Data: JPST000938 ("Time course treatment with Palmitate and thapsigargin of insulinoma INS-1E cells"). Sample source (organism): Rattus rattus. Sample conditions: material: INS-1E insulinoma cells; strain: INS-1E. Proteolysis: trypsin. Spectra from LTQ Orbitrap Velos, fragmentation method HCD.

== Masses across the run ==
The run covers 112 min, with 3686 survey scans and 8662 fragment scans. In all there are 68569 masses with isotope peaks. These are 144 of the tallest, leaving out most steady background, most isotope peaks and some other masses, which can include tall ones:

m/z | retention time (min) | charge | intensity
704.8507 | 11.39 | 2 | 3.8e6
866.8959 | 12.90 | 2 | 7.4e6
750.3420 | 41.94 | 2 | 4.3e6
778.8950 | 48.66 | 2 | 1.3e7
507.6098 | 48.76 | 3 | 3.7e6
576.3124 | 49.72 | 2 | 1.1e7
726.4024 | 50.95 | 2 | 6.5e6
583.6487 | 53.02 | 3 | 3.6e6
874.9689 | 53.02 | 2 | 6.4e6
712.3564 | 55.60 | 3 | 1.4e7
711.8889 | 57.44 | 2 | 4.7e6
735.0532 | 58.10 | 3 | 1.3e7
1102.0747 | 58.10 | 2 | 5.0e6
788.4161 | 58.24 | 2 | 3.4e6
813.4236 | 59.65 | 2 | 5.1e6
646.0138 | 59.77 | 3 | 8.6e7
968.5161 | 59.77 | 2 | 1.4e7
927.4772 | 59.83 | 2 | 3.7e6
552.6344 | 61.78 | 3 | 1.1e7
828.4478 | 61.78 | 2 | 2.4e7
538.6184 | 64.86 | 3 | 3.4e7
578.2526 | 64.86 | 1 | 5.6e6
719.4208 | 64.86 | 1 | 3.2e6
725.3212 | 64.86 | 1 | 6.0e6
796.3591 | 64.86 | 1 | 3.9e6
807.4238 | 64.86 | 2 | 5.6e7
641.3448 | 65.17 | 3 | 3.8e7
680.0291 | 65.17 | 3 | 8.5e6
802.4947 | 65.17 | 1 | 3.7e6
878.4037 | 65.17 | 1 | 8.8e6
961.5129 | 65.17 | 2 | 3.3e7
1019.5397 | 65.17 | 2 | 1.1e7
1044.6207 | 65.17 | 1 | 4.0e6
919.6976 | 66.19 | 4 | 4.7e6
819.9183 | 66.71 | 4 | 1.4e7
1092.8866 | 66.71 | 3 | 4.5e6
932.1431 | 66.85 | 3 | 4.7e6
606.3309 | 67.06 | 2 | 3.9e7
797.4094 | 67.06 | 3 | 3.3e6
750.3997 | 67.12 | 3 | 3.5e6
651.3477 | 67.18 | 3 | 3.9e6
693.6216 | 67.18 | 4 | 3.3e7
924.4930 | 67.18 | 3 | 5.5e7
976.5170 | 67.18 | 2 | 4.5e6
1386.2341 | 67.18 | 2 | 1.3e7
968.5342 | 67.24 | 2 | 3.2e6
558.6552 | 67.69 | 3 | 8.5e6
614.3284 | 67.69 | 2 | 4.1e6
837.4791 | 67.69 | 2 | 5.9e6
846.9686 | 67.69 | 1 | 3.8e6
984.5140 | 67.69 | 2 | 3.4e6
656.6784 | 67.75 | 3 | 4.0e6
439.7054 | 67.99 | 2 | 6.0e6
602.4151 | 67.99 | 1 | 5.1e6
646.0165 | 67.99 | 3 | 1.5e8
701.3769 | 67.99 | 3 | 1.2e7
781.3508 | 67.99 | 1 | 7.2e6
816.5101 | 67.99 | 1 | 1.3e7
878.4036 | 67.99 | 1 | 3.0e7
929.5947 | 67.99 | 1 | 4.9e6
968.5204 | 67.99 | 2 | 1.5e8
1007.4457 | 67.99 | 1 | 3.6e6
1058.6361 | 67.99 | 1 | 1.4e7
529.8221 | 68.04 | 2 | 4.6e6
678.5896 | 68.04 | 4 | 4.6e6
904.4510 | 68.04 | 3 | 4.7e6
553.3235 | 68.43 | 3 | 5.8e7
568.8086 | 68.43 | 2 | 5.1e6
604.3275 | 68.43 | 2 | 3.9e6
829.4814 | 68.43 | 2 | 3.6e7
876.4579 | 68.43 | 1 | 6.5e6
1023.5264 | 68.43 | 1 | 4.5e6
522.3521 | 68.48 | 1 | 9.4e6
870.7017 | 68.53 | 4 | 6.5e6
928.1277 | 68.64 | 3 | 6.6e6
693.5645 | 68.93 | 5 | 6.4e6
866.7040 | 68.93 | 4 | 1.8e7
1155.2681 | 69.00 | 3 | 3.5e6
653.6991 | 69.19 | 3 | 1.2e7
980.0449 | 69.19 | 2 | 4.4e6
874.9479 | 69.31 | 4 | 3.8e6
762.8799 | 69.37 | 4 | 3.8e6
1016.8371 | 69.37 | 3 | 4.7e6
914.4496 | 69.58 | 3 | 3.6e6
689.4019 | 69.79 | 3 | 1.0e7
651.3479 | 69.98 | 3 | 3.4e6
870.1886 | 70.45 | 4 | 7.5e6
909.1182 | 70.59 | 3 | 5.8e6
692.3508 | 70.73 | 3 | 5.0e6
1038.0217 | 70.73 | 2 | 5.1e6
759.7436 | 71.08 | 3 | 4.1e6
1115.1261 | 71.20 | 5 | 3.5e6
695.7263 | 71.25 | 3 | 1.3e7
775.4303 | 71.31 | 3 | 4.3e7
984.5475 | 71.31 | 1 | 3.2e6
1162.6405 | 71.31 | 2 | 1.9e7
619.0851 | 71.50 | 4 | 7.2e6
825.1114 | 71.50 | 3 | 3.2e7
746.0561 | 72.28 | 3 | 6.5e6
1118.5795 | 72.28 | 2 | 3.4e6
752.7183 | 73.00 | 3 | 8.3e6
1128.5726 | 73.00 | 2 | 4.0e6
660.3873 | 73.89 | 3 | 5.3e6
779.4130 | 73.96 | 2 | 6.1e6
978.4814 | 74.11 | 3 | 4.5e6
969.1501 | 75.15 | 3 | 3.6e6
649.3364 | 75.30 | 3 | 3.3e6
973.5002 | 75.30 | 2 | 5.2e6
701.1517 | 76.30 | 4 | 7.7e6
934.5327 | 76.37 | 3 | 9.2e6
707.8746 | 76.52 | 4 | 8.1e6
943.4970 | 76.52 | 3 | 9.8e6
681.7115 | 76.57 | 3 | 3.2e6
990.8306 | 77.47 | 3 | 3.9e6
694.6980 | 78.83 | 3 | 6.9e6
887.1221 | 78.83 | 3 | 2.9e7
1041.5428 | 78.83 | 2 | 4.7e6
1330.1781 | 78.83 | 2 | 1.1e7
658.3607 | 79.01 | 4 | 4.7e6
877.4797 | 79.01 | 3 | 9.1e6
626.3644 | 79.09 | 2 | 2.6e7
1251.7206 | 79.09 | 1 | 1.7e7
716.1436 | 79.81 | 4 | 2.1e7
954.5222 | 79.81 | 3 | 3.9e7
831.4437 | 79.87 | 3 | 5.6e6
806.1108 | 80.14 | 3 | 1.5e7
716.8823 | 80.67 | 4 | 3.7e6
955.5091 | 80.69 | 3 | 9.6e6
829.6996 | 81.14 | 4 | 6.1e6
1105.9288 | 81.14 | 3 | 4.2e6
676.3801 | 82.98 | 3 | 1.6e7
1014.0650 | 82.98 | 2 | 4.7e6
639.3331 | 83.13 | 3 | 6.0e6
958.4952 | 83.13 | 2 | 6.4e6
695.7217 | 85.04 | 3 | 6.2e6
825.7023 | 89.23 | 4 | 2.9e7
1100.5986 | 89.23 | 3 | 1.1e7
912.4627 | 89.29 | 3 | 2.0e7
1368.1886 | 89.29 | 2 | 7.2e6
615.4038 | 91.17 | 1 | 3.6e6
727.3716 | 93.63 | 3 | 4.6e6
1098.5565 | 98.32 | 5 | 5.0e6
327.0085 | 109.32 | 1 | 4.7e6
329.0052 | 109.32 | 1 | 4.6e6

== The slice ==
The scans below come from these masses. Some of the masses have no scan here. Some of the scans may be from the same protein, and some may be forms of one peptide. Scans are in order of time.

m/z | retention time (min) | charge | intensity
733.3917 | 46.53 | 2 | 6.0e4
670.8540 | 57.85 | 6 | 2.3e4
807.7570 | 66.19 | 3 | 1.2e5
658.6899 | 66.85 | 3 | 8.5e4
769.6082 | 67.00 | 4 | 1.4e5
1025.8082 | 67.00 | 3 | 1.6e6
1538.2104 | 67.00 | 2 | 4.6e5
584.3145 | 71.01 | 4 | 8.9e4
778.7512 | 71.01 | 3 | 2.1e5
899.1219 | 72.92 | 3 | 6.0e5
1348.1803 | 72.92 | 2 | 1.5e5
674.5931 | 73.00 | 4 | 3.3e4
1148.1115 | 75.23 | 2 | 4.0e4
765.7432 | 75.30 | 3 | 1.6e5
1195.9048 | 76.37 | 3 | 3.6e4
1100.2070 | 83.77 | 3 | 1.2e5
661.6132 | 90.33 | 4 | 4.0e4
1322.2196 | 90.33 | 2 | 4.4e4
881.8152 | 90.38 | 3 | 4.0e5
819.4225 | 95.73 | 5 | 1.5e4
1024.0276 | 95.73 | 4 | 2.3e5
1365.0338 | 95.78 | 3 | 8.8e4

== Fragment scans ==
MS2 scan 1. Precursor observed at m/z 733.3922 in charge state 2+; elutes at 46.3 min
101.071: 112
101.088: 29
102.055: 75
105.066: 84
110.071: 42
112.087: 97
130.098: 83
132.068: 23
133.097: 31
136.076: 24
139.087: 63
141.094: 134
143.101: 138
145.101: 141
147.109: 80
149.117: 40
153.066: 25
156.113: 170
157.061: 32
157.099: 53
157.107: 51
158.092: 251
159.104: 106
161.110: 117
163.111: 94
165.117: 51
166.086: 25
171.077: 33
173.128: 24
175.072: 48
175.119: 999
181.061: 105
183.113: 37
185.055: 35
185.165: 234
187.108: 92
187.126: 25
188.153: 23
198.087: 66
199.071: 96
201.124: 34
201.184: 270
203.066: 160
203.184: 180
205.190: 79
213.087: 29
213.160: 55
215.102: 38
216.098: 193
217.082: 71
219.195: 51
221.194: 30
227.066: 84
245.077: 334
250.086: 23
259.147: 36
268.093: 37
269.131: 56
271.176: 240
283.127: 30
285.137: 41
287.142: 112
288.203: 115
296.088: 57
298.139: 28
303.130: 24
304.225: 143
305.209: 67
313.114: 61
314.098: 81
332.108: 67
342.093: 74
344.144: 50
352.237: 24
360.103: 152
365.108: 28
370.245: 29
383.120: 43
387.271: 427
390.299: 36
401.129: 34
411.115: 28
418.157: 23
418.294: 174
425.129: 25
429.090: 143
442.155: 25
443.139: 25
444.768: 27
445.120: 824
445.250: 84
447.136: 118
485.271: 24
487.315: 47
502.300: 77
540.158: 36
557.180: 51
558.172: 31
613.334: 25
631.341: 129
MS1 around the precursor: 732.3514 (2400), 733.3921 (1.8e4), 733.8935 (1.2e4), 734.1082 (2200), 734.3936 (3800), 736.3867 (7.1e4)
Rank 1: [+304.2054]-LSQSDEDVIR - near certain
Source protein: WD repeat-containing protein 26 (Wdr26, A0A8L2Q1C0, Rattus norvegicus)
Explained peaks: 175.119 y1, 288.203 y2, 387.271 y3, 502.300 y4, 631.341 y5, 418.294 b1, 157.107 y1-H2O, 158.092 y1-NH3, 271.176 y2-NH3, 370.245 y3-NH3, 485.271 y4-NH3, 613.334 y5-H2O, 487.315 b2-H2O, 390.299 a1, 303.130 int. SQS, 314.098 int. SDE-H2O, 332.108 int. SDE, 342.093 int. DED-H2O, 344.144 int. EDV, 360.103 int. DED, 418.157 int. SQSD, 447.136 int. SDED, 101.071 Q immonium, 102.055 E immonium, 112.087 R-NH3 immonium, 305.209 intact tag

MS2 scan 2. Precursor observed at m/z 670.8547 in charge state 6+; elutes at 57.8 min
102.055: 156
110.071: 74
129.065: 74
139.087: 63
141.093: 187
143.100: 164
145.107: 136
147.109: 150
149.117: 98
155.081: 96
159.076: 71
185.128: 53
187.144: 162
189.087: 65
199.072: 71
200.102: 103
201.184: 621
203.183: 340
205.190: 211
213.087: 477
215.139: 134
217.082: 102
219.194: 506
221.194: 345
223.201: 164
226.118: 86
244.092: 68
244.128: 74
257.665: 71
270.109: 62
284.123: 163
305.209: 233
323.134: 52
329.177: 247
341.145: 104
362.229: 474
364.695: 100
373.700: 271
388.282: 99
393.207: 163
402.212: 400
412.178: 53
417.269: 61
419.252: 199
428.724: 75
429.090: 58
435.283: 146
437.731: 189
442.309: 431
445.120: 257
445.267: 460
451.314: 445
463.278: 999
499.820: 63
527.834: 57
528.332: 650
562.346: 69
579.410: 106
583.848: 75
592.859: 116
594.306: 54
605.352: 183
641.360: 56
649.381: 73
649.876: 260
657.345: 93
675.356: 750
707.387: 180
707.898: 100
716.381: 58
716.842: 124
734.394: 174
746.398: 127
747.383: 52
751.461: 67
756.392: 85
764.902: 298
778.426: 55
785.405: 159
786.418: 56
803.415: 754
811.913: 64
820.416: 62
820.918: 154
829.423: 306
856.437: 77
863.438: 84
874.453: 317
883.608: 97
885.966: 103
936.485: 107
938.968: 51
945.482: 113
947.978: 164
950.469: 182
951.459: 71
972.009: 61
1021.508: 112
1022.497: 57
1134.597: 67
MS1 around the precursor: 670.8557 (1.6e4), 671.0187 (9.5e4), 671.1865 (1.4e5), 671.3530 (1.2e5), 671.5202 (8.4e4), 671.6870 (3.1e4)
Rank 1: none found

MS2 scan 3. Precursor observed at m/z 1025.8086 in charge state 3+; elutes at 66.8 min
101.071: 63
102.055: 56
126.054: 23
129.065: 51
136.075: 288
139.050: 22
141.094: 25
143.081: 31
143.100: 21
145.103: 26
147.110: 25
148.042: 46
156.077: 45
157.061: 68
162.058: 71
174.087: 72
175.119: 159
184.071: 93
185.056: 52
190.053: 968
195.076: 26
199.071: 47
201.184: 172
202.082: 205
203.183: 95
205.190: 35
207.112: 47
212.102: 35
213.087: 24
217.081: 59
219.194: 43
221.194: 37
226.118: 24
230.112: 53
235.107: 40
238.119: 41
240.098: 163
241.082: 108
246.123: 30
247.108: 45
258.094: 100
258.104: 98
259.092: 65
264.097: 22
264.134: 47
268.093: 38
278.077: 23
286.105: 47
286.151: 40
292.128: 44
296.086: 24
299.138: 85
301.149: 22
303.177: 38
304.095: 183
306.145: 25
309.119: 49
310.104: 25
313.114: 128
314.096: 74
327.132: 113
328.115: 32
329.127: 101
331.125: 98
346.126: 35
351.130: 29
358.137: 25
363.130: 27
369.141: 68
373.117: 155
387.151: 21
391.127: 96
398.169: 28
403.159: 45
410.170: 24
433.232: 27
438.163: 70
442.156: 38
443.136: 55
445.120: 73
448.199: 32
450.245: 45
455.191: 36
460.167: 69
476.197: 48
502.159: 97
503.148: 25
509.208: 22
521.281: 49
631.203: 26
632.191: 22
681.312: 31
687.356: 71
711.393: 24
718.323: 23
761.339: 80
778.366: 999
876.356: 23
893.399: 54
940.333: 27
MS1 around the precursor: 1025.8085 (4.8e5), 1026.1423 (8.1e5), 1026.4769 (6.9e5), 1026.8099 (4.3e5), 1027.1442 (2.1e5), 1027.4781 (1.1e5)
Rank 1: [+42.0106]-M[+15.9949]NSEEQYYAATQLYK[+304.2054]DPC[+57.0215]AFQR - near certain
Source protein: Pancreas/duodenum homeobox protein 1 (Pdx1, P52947, Rattus norvegicus)
Explained peaks: 175.119 y1, 303.177 y2, 450.245 y3, 521.281 y4, 681.312 y5, 778.366 y6, 893.399 y7, 190.053 b1, 304.095 b2, 391.127 b3, 940.333 b7, 286.151 y2-NH3, 761.339 y6-NH3, 240.098 b2-CH4SO, 327.132 b3-CH4SO, 373.117 b3-H2O, 502.159 b4-H2O, 503.148 b4-NH3, 631.203 b5-H2O, 632.191 b5-NH3, 162.058 a1, 363.130 a3, 143.081 int. AA, 174.087 int. NS-CO, 184.071 int. NS-H2O, 199.071 int. SE-H2O, 202.082 int. NS, 207.112 int. YA-CO, 212.102 int. TQ-H2O, 213.087 int. DP, 217.081 int. SE, 230.112 int. TQ, 235.107 int. YA, 241.082 int. EE-H2O, 258.094 int. PC[+57.0215], 258.104 int. EQ, 259.092 int. EE, 264.134 int. QY-CO, 292.128 int. QY, 301.149 int. ATQ, 306.145 int. YAA, 313.114 int. NSE-H2O, 328.115 int. SEE-H2O, 329.127 int. PC[+57.0215]A, 331.125 int. NSE, 346.126 int. SEE, 369.141 int. EEQ-H2O, 387.151 int. EEQ, 398.169 int. YYA, 455.191 int. QYY, 460.167 int. NSEE, 476.197 int. PC[+57.0215]AF, 711.393 int. YK[+304.2054]D, 101.071 Q immonium, 102.055 E immonium, 136.075 Y immonium

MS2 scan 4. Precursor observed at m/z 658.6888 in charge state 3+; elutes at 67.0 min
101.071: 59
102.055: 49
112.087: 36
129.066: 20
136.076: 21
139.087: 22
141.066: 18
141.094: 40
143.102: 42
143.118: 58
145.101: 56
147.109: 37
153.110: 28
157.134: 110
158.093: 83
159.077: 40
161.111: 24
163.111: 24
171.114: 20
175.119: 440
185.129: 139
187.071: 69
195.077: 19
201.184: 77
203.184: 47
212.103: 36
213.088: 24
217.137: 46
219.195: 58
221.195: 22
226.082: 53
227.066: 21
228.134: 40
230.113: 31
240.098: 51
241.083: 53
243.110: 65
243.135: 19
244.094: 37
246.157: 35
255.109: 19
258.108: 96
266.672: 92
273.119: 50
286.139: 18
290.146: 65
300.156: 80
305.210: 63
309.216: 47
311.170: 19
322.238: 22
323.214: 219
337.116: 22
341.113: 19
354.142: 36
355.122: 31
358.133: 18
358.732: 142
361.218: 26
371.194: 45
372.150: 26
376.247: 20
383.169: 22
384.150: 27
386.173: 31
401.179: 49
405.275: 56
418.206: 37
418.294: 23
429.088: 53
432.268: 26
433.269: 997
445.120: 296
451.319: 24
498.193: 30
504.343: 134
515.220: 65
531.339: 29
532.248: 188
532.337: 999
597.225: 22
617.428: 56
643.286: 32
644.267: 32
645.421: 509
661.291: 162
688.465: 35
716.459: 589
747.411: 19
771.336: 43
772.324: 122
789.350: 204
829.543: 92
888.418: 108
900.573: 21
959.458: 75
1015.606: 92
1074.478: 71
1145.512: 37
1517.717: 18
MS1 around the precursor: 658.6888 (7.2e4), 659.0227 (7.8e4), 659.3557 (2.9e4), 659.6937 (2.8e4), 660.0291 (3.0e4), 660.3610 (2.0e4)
Rank 1: [+304.2054]-QVIALADAVQENQDR - near certain
Source protein: Bardet-Biedl syndrome 9 (Bbs9, A0A1B0GWY0, Rattus norvegicus)
Explained peaks: 175.119 y1, 290.146 y2, 418.206 y3, 532.248 y4, 661.291 y5, 789.350 y6, 888.418 y7, 959.458 y8, 1074.478 y9, 1145.512 y10, 433.269 b1, 532.337 b2, 645.421 b3, 716.459 b4, 829.543 b5, 900.573 b6, 1015.606 b7, 158.093 y1-NH3, 273.119 y2-NH3, 401.179 y3-NH3, 515.220 y4-NH3, 258.108 y4-NH3++, 643.286 y5-H2O, 644.267 y5-NH3, 771.336 y6-H2O, 772.324 y6-NH3, 386.173 y6-H2O++, 405.275 a1, 504.343 a2, 617.428 a3, 688.465 a4, 143.118 int. AV-CO, 157.134 int. IA-CO, 159.077 int. AD-CO, 171.114 int. AV, 185.129 int. IA, 187.071 int. AD, 226.082 int. EN-H2O, 228.134 int. VQ, 243.110 int. NQ, 244.094 int. EN, 286.139 int. DAV, 300.156 int. LAD, 354.142 int. QEN-H2O, 358.133 int. NQD, 371.194 int. ALAD, 372.150 int. QEN, 101.071 Q immonium, 102.055 E immonium, 112.087 R-NH3 immonium, 305.210 intact tag

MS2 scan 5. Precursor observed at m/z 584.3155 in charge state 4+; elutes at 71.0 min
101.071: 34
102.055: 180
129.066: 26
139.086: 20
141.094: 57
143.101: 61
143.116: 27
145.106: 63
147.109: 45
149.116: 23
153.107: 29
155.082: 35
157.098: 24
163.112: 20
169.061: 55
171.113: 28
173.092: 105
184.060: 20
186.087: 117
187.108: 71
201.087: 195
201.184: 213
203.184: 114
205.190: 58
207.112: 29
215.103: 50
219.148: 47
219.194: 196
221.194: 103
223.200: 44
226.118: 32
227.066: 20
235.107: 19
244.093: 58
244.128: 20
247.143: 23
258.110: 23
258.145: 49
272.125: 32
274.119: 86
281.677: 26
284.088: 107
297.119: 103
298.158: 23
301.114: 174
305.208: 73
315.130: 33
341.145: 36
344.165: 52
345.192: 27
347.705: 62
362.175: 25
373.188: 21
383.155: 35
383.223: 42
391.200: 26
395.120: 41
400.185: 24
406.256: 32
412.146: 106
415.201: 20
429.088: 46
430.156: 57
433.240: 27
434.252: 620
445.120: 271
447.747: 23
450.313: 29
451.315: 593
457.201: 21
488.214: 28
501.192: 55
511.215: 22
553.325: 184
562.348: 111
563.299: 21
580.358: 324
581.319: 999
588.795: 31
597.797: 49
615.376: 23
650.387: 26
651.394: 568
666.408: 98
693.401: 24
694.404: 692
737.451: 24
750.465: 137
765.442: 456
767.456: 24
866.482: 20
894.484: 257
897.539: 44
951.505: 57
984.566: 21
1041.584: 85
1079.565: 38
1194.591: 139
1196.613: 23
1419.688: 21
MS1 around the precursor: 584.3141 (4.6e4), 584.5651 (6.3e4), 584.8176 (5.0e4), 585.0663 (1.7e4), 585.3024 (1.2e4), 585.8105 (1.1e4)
Rank 1: [+304.2054]-EFLAEGQDVGSFVAEK[+304.2054] - near certain
Source protein: Eukaryotic translation initiation factor 4 gamma 1 (Eif4g1, D3ZU13, Rattus norvegicus)
Explained peaks: 451.315 y1, 580.358 y2, 651.394 y3, 750.465 y4, 897.539 y5, 984.566 y6, 1041.584 y7, 434.252 b1, 581.319 b2, 694.404 b3, 765.442 b4, 894.484 b5, 951.505 b6, 1079.565 b7, 1194.591 b8, 562.348 y2-H2O, 281.677 y2-H2O++, 1419.688 b11-H2O, 406.256 a1, 553.325 a2, 666.408 a3, 737.451 a4, 866.482 a5, 143.116 int. VA-CO, 157.098 int. VG, 171.113 int. VA, 173.092 int. AE-CO, 186.087 int. GQ, 187.108 int. DV-CO, 201.087 int. AE, 207.112 int. SF-CO, 215.103 int. DV, 219.148 int. FV-CO, 226.118 int. VGS-H2O, 235.107 int. SF, 244.093 int. QD, 244.128 int. VGS, 247.143 int. FV, 258.110 int. AEG, 272.125 int. DVG, 297.119 int. EGQ-H2O, 301.114 int. GQD, 315.130 int. EGQ, 391.200 int. VGSF, 400.185 int. GQDV, 430.156 int. EGQD, 101.071 Q immonium, 102.055 E immonium, 305.208 intact tag

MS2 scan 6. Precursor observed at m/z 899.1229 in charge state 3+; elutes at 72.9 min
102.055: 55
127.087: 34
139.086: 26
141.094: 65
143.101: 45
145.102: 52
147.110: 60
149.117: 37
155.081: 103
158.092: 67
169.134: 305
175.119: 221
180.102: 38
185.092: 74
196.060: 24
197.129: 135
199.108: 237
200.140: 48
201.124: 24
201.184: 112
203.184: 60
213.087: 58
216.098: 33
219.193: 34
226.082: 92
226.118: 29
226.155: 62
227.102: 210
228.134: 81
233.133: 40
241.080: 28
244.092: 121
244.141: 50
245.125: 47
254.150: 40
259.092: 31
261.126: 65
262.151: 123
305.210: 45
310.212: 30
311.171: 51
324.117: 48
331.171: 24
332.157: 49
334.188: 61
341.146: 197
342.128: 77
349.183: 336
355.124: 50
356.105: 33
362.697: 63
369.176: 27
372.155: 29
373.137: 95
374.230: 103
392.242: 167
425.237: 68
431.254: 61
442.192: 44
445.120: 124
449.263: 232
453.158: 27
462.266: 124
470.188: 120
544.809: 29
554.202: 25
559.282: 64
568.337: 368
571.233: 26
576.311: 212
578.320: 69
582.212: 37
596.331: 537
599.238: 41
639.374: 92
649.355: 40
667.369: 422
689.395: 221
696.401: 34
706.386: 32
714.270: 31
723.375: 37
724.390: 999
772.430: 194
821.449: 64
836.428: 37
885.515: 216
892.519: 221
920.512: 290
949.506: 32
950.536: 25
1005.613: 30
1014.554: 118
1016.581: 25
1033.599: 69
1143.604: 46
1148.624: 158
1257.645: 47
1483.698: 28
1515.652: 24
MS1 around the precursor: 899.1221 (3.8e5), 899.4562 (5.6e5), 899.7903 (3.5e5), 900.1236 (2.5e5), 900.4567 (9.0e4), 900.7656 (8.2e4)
Rank 1: [+304.2054]-SGFAGPVIDPENEELM[+15.9949]LNISSR - near certain
Source protein: A-kinase anchoring protein 9 (Akap9, A0A0G2K548, Rattus norvegicus)
Explained peaks: 175.119 y1, 262.151 y2, 349.183 y3, 462.266 y4, 576.311 y5, 689.395 y6, 836.428 y7, 949.506 y8, 392.242 b1, 449.263 b2, 596.331 b3, 667.369 b4, 724.390 b5, 821.449 b6, 920.512 b7, 1033.599 b8, 1148.624 b9, 158.092 y1-NH3, 244.141 y2-H2O, 245.125 y2-NH3, 331.171 y3-H2O, 332.157 y3-NH3, 559.282 y5-NH3, 772.430 y7-CH4SO, 885.515 y8-CH4SO, 1014.554 y9-CH4SO, 1143.604 y10-CH4SO, 1257.645 y11-CH4SO, 431.254 b2-H2O, 578.320 b3-H2O, 649.355 b4-H2O, 706.386 b5-H2O, 568.337 a3, 639.374 a4, 696.401 a5, 892.519 a7, 1005.613 a8, 127.087 int. GP-CO, 155.081 int. GP, 169.134 int. PV-CO, 185.092 int. DP-CO, 197.129 int. PV, 199.108 int. PE-CO, 200.140 int. LN-CO, 201.124 int. IS, 213.087 int. DP, 216.098 int. EN-CO, 226.082 int. EN-H2O, 226.118 int. AGP, 227.102 int. PE, 228.134 int. LN, 233.133 int. LM[+15.9949]-CO, 241.080 int. EE-H2O, 244.092 int. EN, 254.150 int. GPV, 259.092 int. EE, 261.126 int. LM[+15.9949], 310.212 int. PVI, 324.117 int. DPE-H2O, 341.146 int. PEN, 342.128 int. DPE, 355.124 int. ENE-H2O, 373.137 int. ENE, 425.237 int. PVID, 470.188 int. PENE, 599.238 int. PENEE, 102.055 E immonium, 305.210 intact tag

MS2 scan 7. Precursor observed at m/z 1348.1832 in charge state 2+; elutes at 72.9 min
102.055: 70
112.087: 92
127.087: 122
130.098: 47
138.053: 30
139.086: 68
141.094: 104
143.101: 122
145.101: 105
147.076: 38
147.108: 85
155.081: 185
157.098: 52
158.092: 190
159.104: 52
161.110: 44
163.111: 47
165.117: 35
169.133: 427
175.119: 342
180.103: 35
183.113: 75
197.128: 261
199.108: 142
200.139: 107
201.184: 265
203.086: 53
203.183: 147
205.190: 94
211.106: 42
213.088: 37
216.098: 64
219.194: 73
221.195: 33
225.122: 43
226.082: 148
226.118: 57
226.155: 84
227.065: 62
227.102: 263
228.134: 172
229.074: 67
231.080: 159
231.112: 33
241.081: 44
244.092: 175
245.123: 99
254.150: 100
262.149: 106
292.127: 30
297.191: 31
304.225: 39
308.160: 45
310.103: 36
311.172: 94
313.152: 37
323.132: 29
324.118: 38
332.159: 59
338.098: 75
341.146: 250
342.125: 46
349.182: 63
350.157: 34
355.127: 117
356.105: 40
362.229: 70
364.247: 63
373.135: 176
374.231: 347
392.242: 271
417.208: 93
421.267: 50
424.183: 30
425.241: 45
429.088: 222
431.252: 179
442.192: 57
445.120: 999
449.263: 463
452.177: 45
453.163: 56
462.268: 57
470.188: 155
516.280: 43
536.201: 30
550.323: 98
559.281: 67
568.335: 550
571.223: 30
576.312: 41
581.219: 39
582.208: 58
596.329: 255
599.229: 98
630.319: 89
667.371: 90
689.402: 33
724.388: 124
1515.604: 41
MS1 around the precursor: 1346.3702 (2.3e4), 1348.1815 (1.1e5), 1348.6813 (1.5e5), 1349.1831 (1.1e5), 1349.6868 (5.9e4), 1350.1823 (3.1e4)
Same neutral mass as scan 6, in a different charge state and at about the same time. The peaks in common include scan 6's b4, b5, y1, y2, y3, y4, y5 and y6.
Rank 1: [+304.2054]-SGFAGPVIDPENEELM[+15.9949]LNISSR - near certain
Source protein: A-kinase anchoring protein 9 (Akap9, A0A0G2K548, Rattus norvegicus)
Explained peaks: 175.119 y1, 262.149 y2, 349.182 y3, 462.268 y4, 576.312 y5, 689.402 y6, 392.242 b1, 449.263 b2, 596.329 b3, 667.371 b4, 724.388 b5, 158.092 y1-NH3, 245.123 y2-NH3, 332.159 y3-NH3, 559.281 y5-NH3, 431.252 b2-H2O, 364.247 a1, 421.267 a2, 568.335 a3, 226.118 int. AGP, 254.150 int. GPV, 323.132 int. PEN-H2O, 324.118 int. DPE-H2O, 341.146 int. PEN, 342.125 int. DPE, 355.127 int. ENE-H2O, 373.135 int. ENE, 425.241 int. PVID, 470.188 int. PENE, 599.229 int. PENEE, 102.055 E immonium, 112.087 R-NH3 immonium

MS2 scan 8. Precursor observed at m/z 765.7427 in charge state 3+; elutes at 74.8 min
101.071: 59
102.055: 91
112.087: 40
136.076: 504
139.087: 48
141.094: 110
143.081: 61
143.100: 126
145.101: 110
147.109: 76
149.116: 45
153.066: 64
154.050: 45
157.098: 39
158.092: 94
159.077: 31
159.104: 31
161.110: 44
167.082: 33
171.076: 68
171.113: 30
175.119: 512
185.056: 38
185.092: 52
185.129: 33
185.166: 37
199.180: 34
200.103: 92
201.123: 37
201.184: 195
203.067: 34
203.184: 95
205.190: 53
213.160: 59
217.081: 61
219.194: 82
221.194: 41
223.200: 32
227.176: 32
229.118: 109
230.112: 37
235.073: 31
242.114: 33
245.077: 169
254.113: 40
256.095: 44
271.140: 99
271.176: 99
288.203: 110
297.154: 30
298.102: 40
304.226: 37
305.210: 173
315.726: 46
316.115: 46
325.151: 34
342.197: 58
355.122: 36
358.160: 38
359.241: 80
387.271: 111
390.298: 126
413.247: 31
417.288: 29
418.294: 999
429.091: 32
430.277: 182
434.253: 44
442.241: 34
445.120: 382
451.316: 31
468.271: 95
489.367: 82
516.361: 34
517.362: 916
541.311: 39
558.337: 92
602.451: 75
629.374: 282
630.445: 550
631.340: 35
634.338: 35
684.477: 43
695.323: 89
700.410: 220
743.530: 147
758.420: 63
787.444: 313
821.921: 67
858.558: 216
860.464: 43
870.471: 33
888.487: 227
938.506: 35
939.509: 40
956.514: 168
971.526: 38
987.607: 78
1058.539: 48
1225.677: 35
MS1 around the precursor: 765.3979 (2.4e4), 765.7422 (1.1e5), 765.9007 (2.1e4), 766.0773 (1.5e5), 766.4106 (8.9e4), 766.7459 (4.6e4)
Rank 1: [+304.2054]-IVILDEADSM[+15.9949]TSAAQAALR - near certain
Source protein: Replication factor C subunit 4 (Rfc4, F7FPS8, Rattus norvegicus)
Explained peaks: 175.119 y1, 288.203 y2, 359.241 y3, 430.277 y4, 558.337 y5, 629.374 y6, 700.410 y7, 787.444 y8, 888.487 y9, 418.294 b1, 517.362 b2, 630.445 b3, 743.530 b4, 858.558 b5, 987.607 b6, 158.092 y1-NH3, 271.176 y2-NH3, 413.247 y4-NH3, 541.311 y5-NH3, 342.197 y7-NH3++, 870.471 y9-H2O, 971.526 y10-CH4SO, 390.298 a1, 489.367 a2, 602.451 a3, 143.081 int. AA, 159.077 int. SA, 185.056 int. DS-H2O, 185.129 int. AL, 185.166 int. VI-CO, 199.180 int. IL-CO, 200.103 int. AQ, 201.123 int. LD-CO, 203.067 int. DS, 213.160 int. VI, 217.081 int. DE-CO, 227.176 int. IL, 229.118 int. LD, 230.112 int. SAA, 235.073 int. SM[+15.9949], 245.077 int. DE, 271.140 int. AAQ, 298.102 int. DEA-H2O, 316.115 int. DEA, 358.160 int. LDE, 101.071 Q immonium, 102.055 E immonium, 112.087 R-NH3 immonium, 305.210 intact tag

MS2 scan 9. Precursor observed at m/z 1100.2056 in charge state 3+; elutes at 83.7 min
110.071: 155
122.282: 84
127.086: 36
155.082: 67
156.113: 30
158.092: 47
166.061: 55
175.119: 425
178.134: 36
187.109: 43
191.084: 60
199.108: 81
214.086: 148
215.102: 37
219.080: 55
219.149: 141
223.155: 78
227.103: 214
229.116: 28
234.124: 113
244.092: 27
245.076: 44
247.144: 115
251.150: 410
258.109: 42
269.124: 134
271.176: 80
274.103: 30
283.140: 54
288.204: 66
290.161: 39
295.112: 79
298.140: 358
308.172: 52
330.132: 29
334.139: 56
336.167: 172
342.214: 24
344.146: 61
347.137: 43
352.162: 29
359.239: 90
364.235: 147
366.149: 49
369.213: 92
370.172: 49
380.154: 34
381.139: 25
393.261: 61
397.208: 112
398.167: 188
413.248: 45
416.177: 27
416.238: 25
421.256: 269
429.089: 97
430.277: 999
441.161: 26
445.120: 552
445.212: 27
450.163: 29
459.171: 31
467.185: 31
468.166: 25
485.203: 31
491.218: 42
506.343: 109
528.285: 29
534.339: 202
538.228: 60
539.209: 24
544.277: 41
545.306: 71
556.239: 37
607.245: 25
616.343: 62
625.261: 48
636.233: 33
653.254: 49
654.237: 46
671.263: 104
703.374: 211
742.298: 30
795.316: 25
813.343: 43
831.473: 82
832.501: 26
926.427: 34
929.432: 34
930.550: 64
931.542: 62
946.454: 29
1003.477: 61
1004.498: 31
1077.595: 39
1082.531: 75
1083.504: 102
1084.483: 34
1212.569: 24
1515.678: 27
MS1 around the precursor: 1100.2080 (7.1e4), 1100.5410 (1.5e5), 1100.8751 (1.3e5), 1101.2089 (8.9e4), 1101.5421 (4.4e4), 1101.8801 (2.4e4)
Rank 1: LHLGIPEAVFVEDVDAFM[+15.9949]AQPGNESADAALR - near certain
Source protein: Prefoldin subunit 3 (Vbp1, A6KU95, Rattus norvegicus)
Explained peaks: 175.119 y1, 288.204 y2, 359.239 y3, 430.277 y4, 545.306 y5, 616.343 y6, 703.374 y7, 946.454 y9, 1003.477 y10, 251.150 b2, 364.235 b3, 421.256 b4, 534.339 b5, 831.473 b8, 416.238 b8++, 930.550 b9, 158.092 y1-NH3, 271.176 y2-NH3, 342.214 y3-NH3, 413.248 y4-NH3, 929.432 y9-NH3, 1082.531 y11-H2O, 1083.504 y11-NH3, 223.155 a2, 393.261 a4, 506.343 a5, 127.086 int. PG-CO, 155.082 int. PG, 187.109 int. DV-CO, 191.084 int. M[+15.9949]A-CO, 199.108 int. PE-CO, 215.102 int. DV, 219.080 int. M[+15.9949]A, 219.149 int. VF-CO, 227.103 int. PE, 229.116 int. VE, 244.092 int. NE, 245.076 int. ED, 247.144 int. VF, 258.109 int. ADA, 269.124 int. PGN, 274.103 int. SAD, 283.140 int. QPG, 295.112 int. FM[+15.9949], 298.140 int. PEA, 308.172 int. HLG, 330.132 int. DVD, 334.139 int. DAF, 344.146 int. VED, 347.137 int. M[+15.9949]AQ, 366.149 int. AFM[+15.9949], 397.208 int. GIPE, 398.167 int. PGNE, 459.171 int. EDVD, 485.203 int. PGNES, 491.218 int. FVED, 544.277 int. PEAVF, 556.239 int. PGNESA, 110.071 H immonium, 931.542 b9 isotope

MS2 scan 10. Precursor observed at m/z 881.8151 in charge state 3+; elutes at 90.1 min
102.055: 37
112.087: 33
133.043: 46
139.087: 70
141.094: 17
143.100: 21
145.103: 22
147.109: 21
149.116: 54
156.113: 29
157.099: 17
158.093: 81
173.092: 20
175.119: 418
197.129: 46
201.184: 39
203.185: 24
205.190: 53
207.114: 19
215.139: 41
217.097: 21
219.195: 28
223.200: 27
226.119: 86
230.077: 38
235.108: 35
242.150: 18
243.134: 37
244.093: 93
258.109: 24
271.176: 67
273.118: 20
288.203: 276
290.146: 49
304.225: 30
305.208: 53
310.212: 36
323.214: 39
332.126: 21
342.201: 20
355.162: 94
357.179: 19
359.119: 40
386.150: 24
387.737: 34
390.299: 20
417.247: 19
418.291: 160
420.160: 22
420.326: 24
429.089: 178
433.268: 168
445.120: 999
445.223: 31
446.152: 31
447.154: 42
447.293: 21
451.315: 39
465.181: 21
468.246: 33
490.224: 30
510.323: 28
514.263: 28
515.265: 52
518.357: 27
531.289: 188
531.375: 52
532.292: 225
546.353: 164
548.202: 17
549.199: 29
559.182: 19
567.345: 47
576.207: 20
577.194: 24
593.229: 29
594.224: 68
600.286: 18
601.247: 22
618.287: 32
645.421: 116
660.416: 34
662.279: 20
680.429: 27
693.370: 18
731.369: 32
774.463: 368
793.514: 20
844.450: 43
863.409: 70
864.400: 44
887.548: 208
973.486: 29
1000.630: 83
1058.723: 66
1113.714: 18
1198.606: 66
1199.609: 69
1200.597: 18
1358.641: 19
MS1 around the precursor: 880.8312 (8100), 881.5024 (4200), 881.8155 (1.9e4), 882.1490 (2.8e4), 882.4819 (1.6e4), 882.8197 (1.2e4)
Rank 1: [+304.2054]-QLVEIILTAC[+57.0215]PQELIQAEDR - near certain
Source protein: Nucleoporin 205 (Nup205, A0A8I5ZJ67, Rattus norvegicus)
Explained peaks: 175.119 y1, 290.146 y2, 490.224 y4, 618.287 y5, 731.369 y6, 844.450 y7, 973.486 y8, 1198.606 y10, 1358.641 y11, 433.268 b1, 546.353 b2, 645.421 b3, 774.463 b4, 887.548 b5, 1000.630 b6, 1113.714 b7, 158.093 y1-NH3, 273.118 y2-NH3, 601.247 y5-NH3, 357.179 y6-H2O++, 518.357 a2, 342.201 int. LVE, 355.162 int. PQE, 386.150 int. C[+57.0215]PQ, 468.246 int. PQEL, 102.055 E immonium, 112.087 R-NH3 immonium, 133.043 C(cam) immonium, 305.208 intact tag, 1199.609 y10 isotope, 1200.597 y10 2nd isotope

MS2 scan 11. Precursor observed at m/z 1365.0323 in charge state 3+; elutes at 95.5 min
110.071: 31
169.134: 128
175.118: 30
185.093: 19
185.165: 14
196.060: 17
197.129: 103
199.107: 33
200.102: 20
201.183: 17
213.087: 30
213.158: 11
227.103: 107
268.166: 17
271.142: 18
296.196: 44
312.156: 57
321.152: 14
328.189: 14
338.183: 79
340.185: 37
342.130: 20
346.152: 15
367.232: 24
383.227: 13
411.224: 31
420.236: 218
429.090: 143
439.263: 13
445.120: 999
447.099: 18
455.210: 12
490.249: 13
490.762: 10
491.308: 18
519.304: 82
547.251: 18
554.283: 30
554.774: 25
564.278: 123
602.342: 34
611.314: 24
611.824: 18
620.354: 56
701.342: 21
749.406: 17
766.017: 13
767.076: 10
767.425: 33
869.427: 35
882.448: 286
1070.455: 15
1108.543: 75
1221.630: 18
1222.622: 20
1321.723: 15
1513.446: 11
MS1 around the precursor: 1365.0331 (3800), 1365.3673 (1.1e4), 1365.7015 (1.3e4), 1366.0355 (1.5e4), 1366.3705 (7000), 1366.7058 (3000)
Rank 1: [+304.2054]-DVTFDPELVDPVVAAGALATSSGIVFFSNPAHPEYR - very likely
Source protein: Sialidase-1 (Neu1, Q99PW3, Rattus norvegicus)
Explained peaks: 175.118 y1, 338.183 y2, 564.278 y4, 701.342 y5, 869.427 y7, 420.236 b1, 519.304 b2, 620.354 b3, 767.425 b4, 882.448 b5, 1108.543 b7, 1221.630 b8, 321.152 y2-NH3, 547.251 y4-NH3, 1222.622 y24-H2O++, 602.342 b3-H2O, 749.406 b4-H2O, 491.308 a2, 200.102 int. AAG, 271.142 int. AAGA, 296.196 int. PVV, 312.156 int. VDP, 328.189 int. LVD, 340.185 int. PEL, 342.130 int. DPE, 367.232 int. PVVA, 411.224 int. VDPV, 455.210 int. DPEL, 554.283 int. PELVD, 110.071 H immonium

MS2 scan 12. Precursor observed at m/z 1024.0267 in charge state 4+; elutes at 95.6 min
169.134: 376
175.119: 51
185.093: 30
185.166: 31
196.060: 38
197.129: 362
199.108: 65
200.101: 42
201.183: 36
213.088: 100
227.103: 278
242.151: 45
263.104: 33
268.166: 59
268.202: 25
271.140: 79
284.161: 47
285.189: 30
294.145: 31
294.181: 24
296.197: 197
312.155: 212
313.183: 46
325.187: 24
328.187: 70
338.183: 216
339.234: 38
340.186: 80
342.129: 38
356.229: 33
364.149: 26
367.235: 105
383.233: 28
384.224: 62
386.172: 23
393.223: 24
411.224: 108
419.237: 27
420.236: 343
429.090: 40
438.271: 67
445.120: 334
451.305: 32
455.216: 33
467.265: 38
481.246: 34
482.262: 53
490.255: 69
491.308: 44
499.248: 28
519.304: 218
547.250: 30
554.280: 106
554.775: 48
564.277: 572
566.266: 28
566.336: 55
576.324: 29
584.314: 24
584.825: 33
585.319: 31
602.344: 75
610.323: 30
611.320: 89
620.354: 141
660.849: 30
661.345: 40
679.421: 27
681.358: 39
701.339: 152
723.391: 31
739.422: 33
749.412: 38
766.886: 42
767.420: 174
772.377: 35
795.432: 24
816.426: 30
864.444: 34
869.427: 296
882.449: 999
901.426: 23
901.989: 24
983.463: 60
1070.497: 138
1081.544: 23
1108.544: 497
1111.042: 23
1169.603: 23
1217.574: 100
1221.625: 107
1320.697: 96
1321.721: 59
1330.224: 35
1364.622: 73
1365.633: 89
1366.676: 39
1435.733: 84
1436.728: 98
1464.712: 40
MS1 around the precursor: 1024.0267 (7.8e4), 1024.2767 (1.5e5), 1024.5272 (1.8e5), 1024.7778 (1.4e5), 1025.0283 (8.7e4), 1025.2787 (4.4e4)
The same neutral mass as scan 11, in a different charge state and at about the same time. The peaks in common include scan 11's b5, b7, b8, y1, y2, y4, y5 and y7.
Rank 1: [+304.2054]-DVTFDPELVDPVVAAGALATSSGIVFFSNPAHPEYR - near certain
Source protein: Sialidase-1 (Neu1, Q99PW3, Rattus norvegicus)
Explained peaks: 175.119 y1, 338.183 y2, 564.277 y4, 701.339 y5, 772.377 y6, 869.427 y7, 983.463 y8, 1070.497 y9, 1217.574 y10, 1364.622 y11, 1111.042 y21++, 1436.728 y28++, 420.236 b1, 519.304 b2, 620.354 b3, 767.420 b4, 882.449 b5, 1108.544 b7, 1221.625 b8, 1320.697 b9, 1435.733 b10, 547.250 y4-NH3, 602.344 b3-H2O, 749.412 b4-H2O, 864.444 b5-H2O, 491.308 a2, 739.422 a4, 169.134 int. PV-CO, 185.093 int. DP-CO, 197.129 int. PV, 199.108 int. PE-CO, 200.101 int. AAG, 213.088 int. DP, 227.103 int. PE, 242.151 int. VAA, 263.104 int. FD, 271.140 int. AAGA, 296.197 int. PVV, 312.155 int. VDP, 313.183 int. AGAL, 328.187 int. LVD, 340.186 int. PEL, 342.129 int. DPE, 364.149 int. TFD, 367.235 int. PVVA, 411.224 int. VDPV, 438.271 int. PVVAA, 455.216 int. DPEL, 481.246 int. VFFS, 554.280 int. PELVD, 1321.721 b9 isotope, 1365.633 y11 isotope

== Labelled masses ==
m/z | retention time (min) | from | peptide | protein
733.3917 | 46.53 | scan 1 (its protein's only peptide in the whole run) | [+304.2054]-LSQSDEDVIR | Wdr26 (rests on one peptide)
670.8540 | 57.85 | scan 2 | unassigned | -
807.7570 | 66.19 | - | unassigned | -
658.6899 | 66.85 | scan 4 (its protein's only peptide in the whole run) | [+304.2054]-QVIALADAVQENQDR | Bbs9 (rests on one peptide)
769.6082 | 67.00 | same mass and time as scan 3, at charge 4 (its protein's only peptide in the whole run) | [+42.0106]-M[+15.9949]NSEEQYYAATQLYK[+304.2054]DPC[+57.0215]AFQR | Pdx1 (rests on one peptide)
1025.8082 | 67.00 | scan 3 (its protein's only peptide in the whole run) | [+42.0106]-M[+15.9949]NSEEQYYAATQLYK[+304.2054]DPC[+57.0215]AFQR | Pdx1 (rests on one peptide)
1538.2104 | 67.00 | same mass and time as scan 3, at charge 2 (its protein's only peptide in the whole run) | [+42.0106]-M[+15.9949]NSEEQYYAATQLYK[+304.2054]DPC[+57.0215]AFQR | Pdx1 (rests on one peptide)
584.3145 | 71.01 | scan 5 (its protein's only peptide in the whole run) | [+304.2054]-EFLAEGQDVGSFVAEK[+304.2054] | Eif4g1 (rests on one peptide)
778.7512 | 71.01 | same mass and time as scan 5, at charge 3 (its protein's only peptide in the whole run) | [+304.2054]-EFLAEGQDVGSFVAEK[+304.2054] | Eif4g1 (rests on one peptide)
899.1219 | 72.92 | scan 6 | [+304.2054]-SGFAGPVIDPENEELM[+15.9949]LNISSR | Akap9
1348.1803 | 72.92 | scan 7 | [+304.2054]-SGFAGPVIDPENEELM[+15.9949]LNISSR | Akap9
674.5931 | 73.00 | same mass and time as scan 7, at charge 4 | [+304.2054]-SGFAGPVIDPENEELM[+15.9949]LNISSR | Akap9
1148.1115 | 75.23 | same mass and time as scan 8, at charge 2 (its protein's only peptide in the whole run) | [+304.2054]-IVILDEADSM[+15.9949]TSAAQAALR | Rfc4 (rests on one peptide)
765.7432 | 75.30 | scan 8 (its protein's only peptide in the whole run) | [+304.2054]-IVILDEADSM[+15.9949]TSAAQAALR | Rfc4 (rests on one peptide)
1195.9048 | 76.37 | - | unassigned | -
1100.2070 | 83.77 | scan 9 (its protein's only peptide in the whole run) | LHLGIPEAVFVEDVDAFM[+15.9949]AQPGNESADAALR | Vbp1 (rests on one peptide)
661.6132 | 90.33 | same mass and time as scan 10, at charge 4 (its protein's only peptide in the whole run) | [+304.2054]-QLVEIILTAC[+57.0215]PQELIQAEDR | Nup205 (rests on one peptide)
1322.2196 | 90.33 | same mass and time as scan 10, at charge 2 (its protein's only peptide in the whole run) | [+304.2054]-QLVEIILTAC[+57.0215]PQELIQAEDR | Nup205 (rests on one peptide)
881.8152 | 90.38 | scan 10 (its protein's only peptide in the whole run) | [+304.2054]-QLVEIILTAC[+57.0215]PQELIQAEDR | Nup205 (rests on one peptide)
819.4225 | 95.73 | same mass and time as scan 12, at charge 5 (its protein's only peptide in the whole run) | [+304.2054]-DVTFDPELVDPVVAAGALATSSGIVFFSNPAHPEYR | Neu1 (rests on one peptide)
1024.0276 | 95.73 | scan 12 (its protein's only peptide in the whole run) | [+304.2054]-DVTFDPELVDPVVAAGALATSSGIVFFSNPAHPEYR | Neu1 (rests on one peptide)
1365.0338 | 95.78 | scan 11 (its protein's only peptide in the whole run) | [+304.2054]-DVTFDPELVDPVVAAGALATSSGIVFFSNPAHPEYR | Neu1 (rests on one peptide)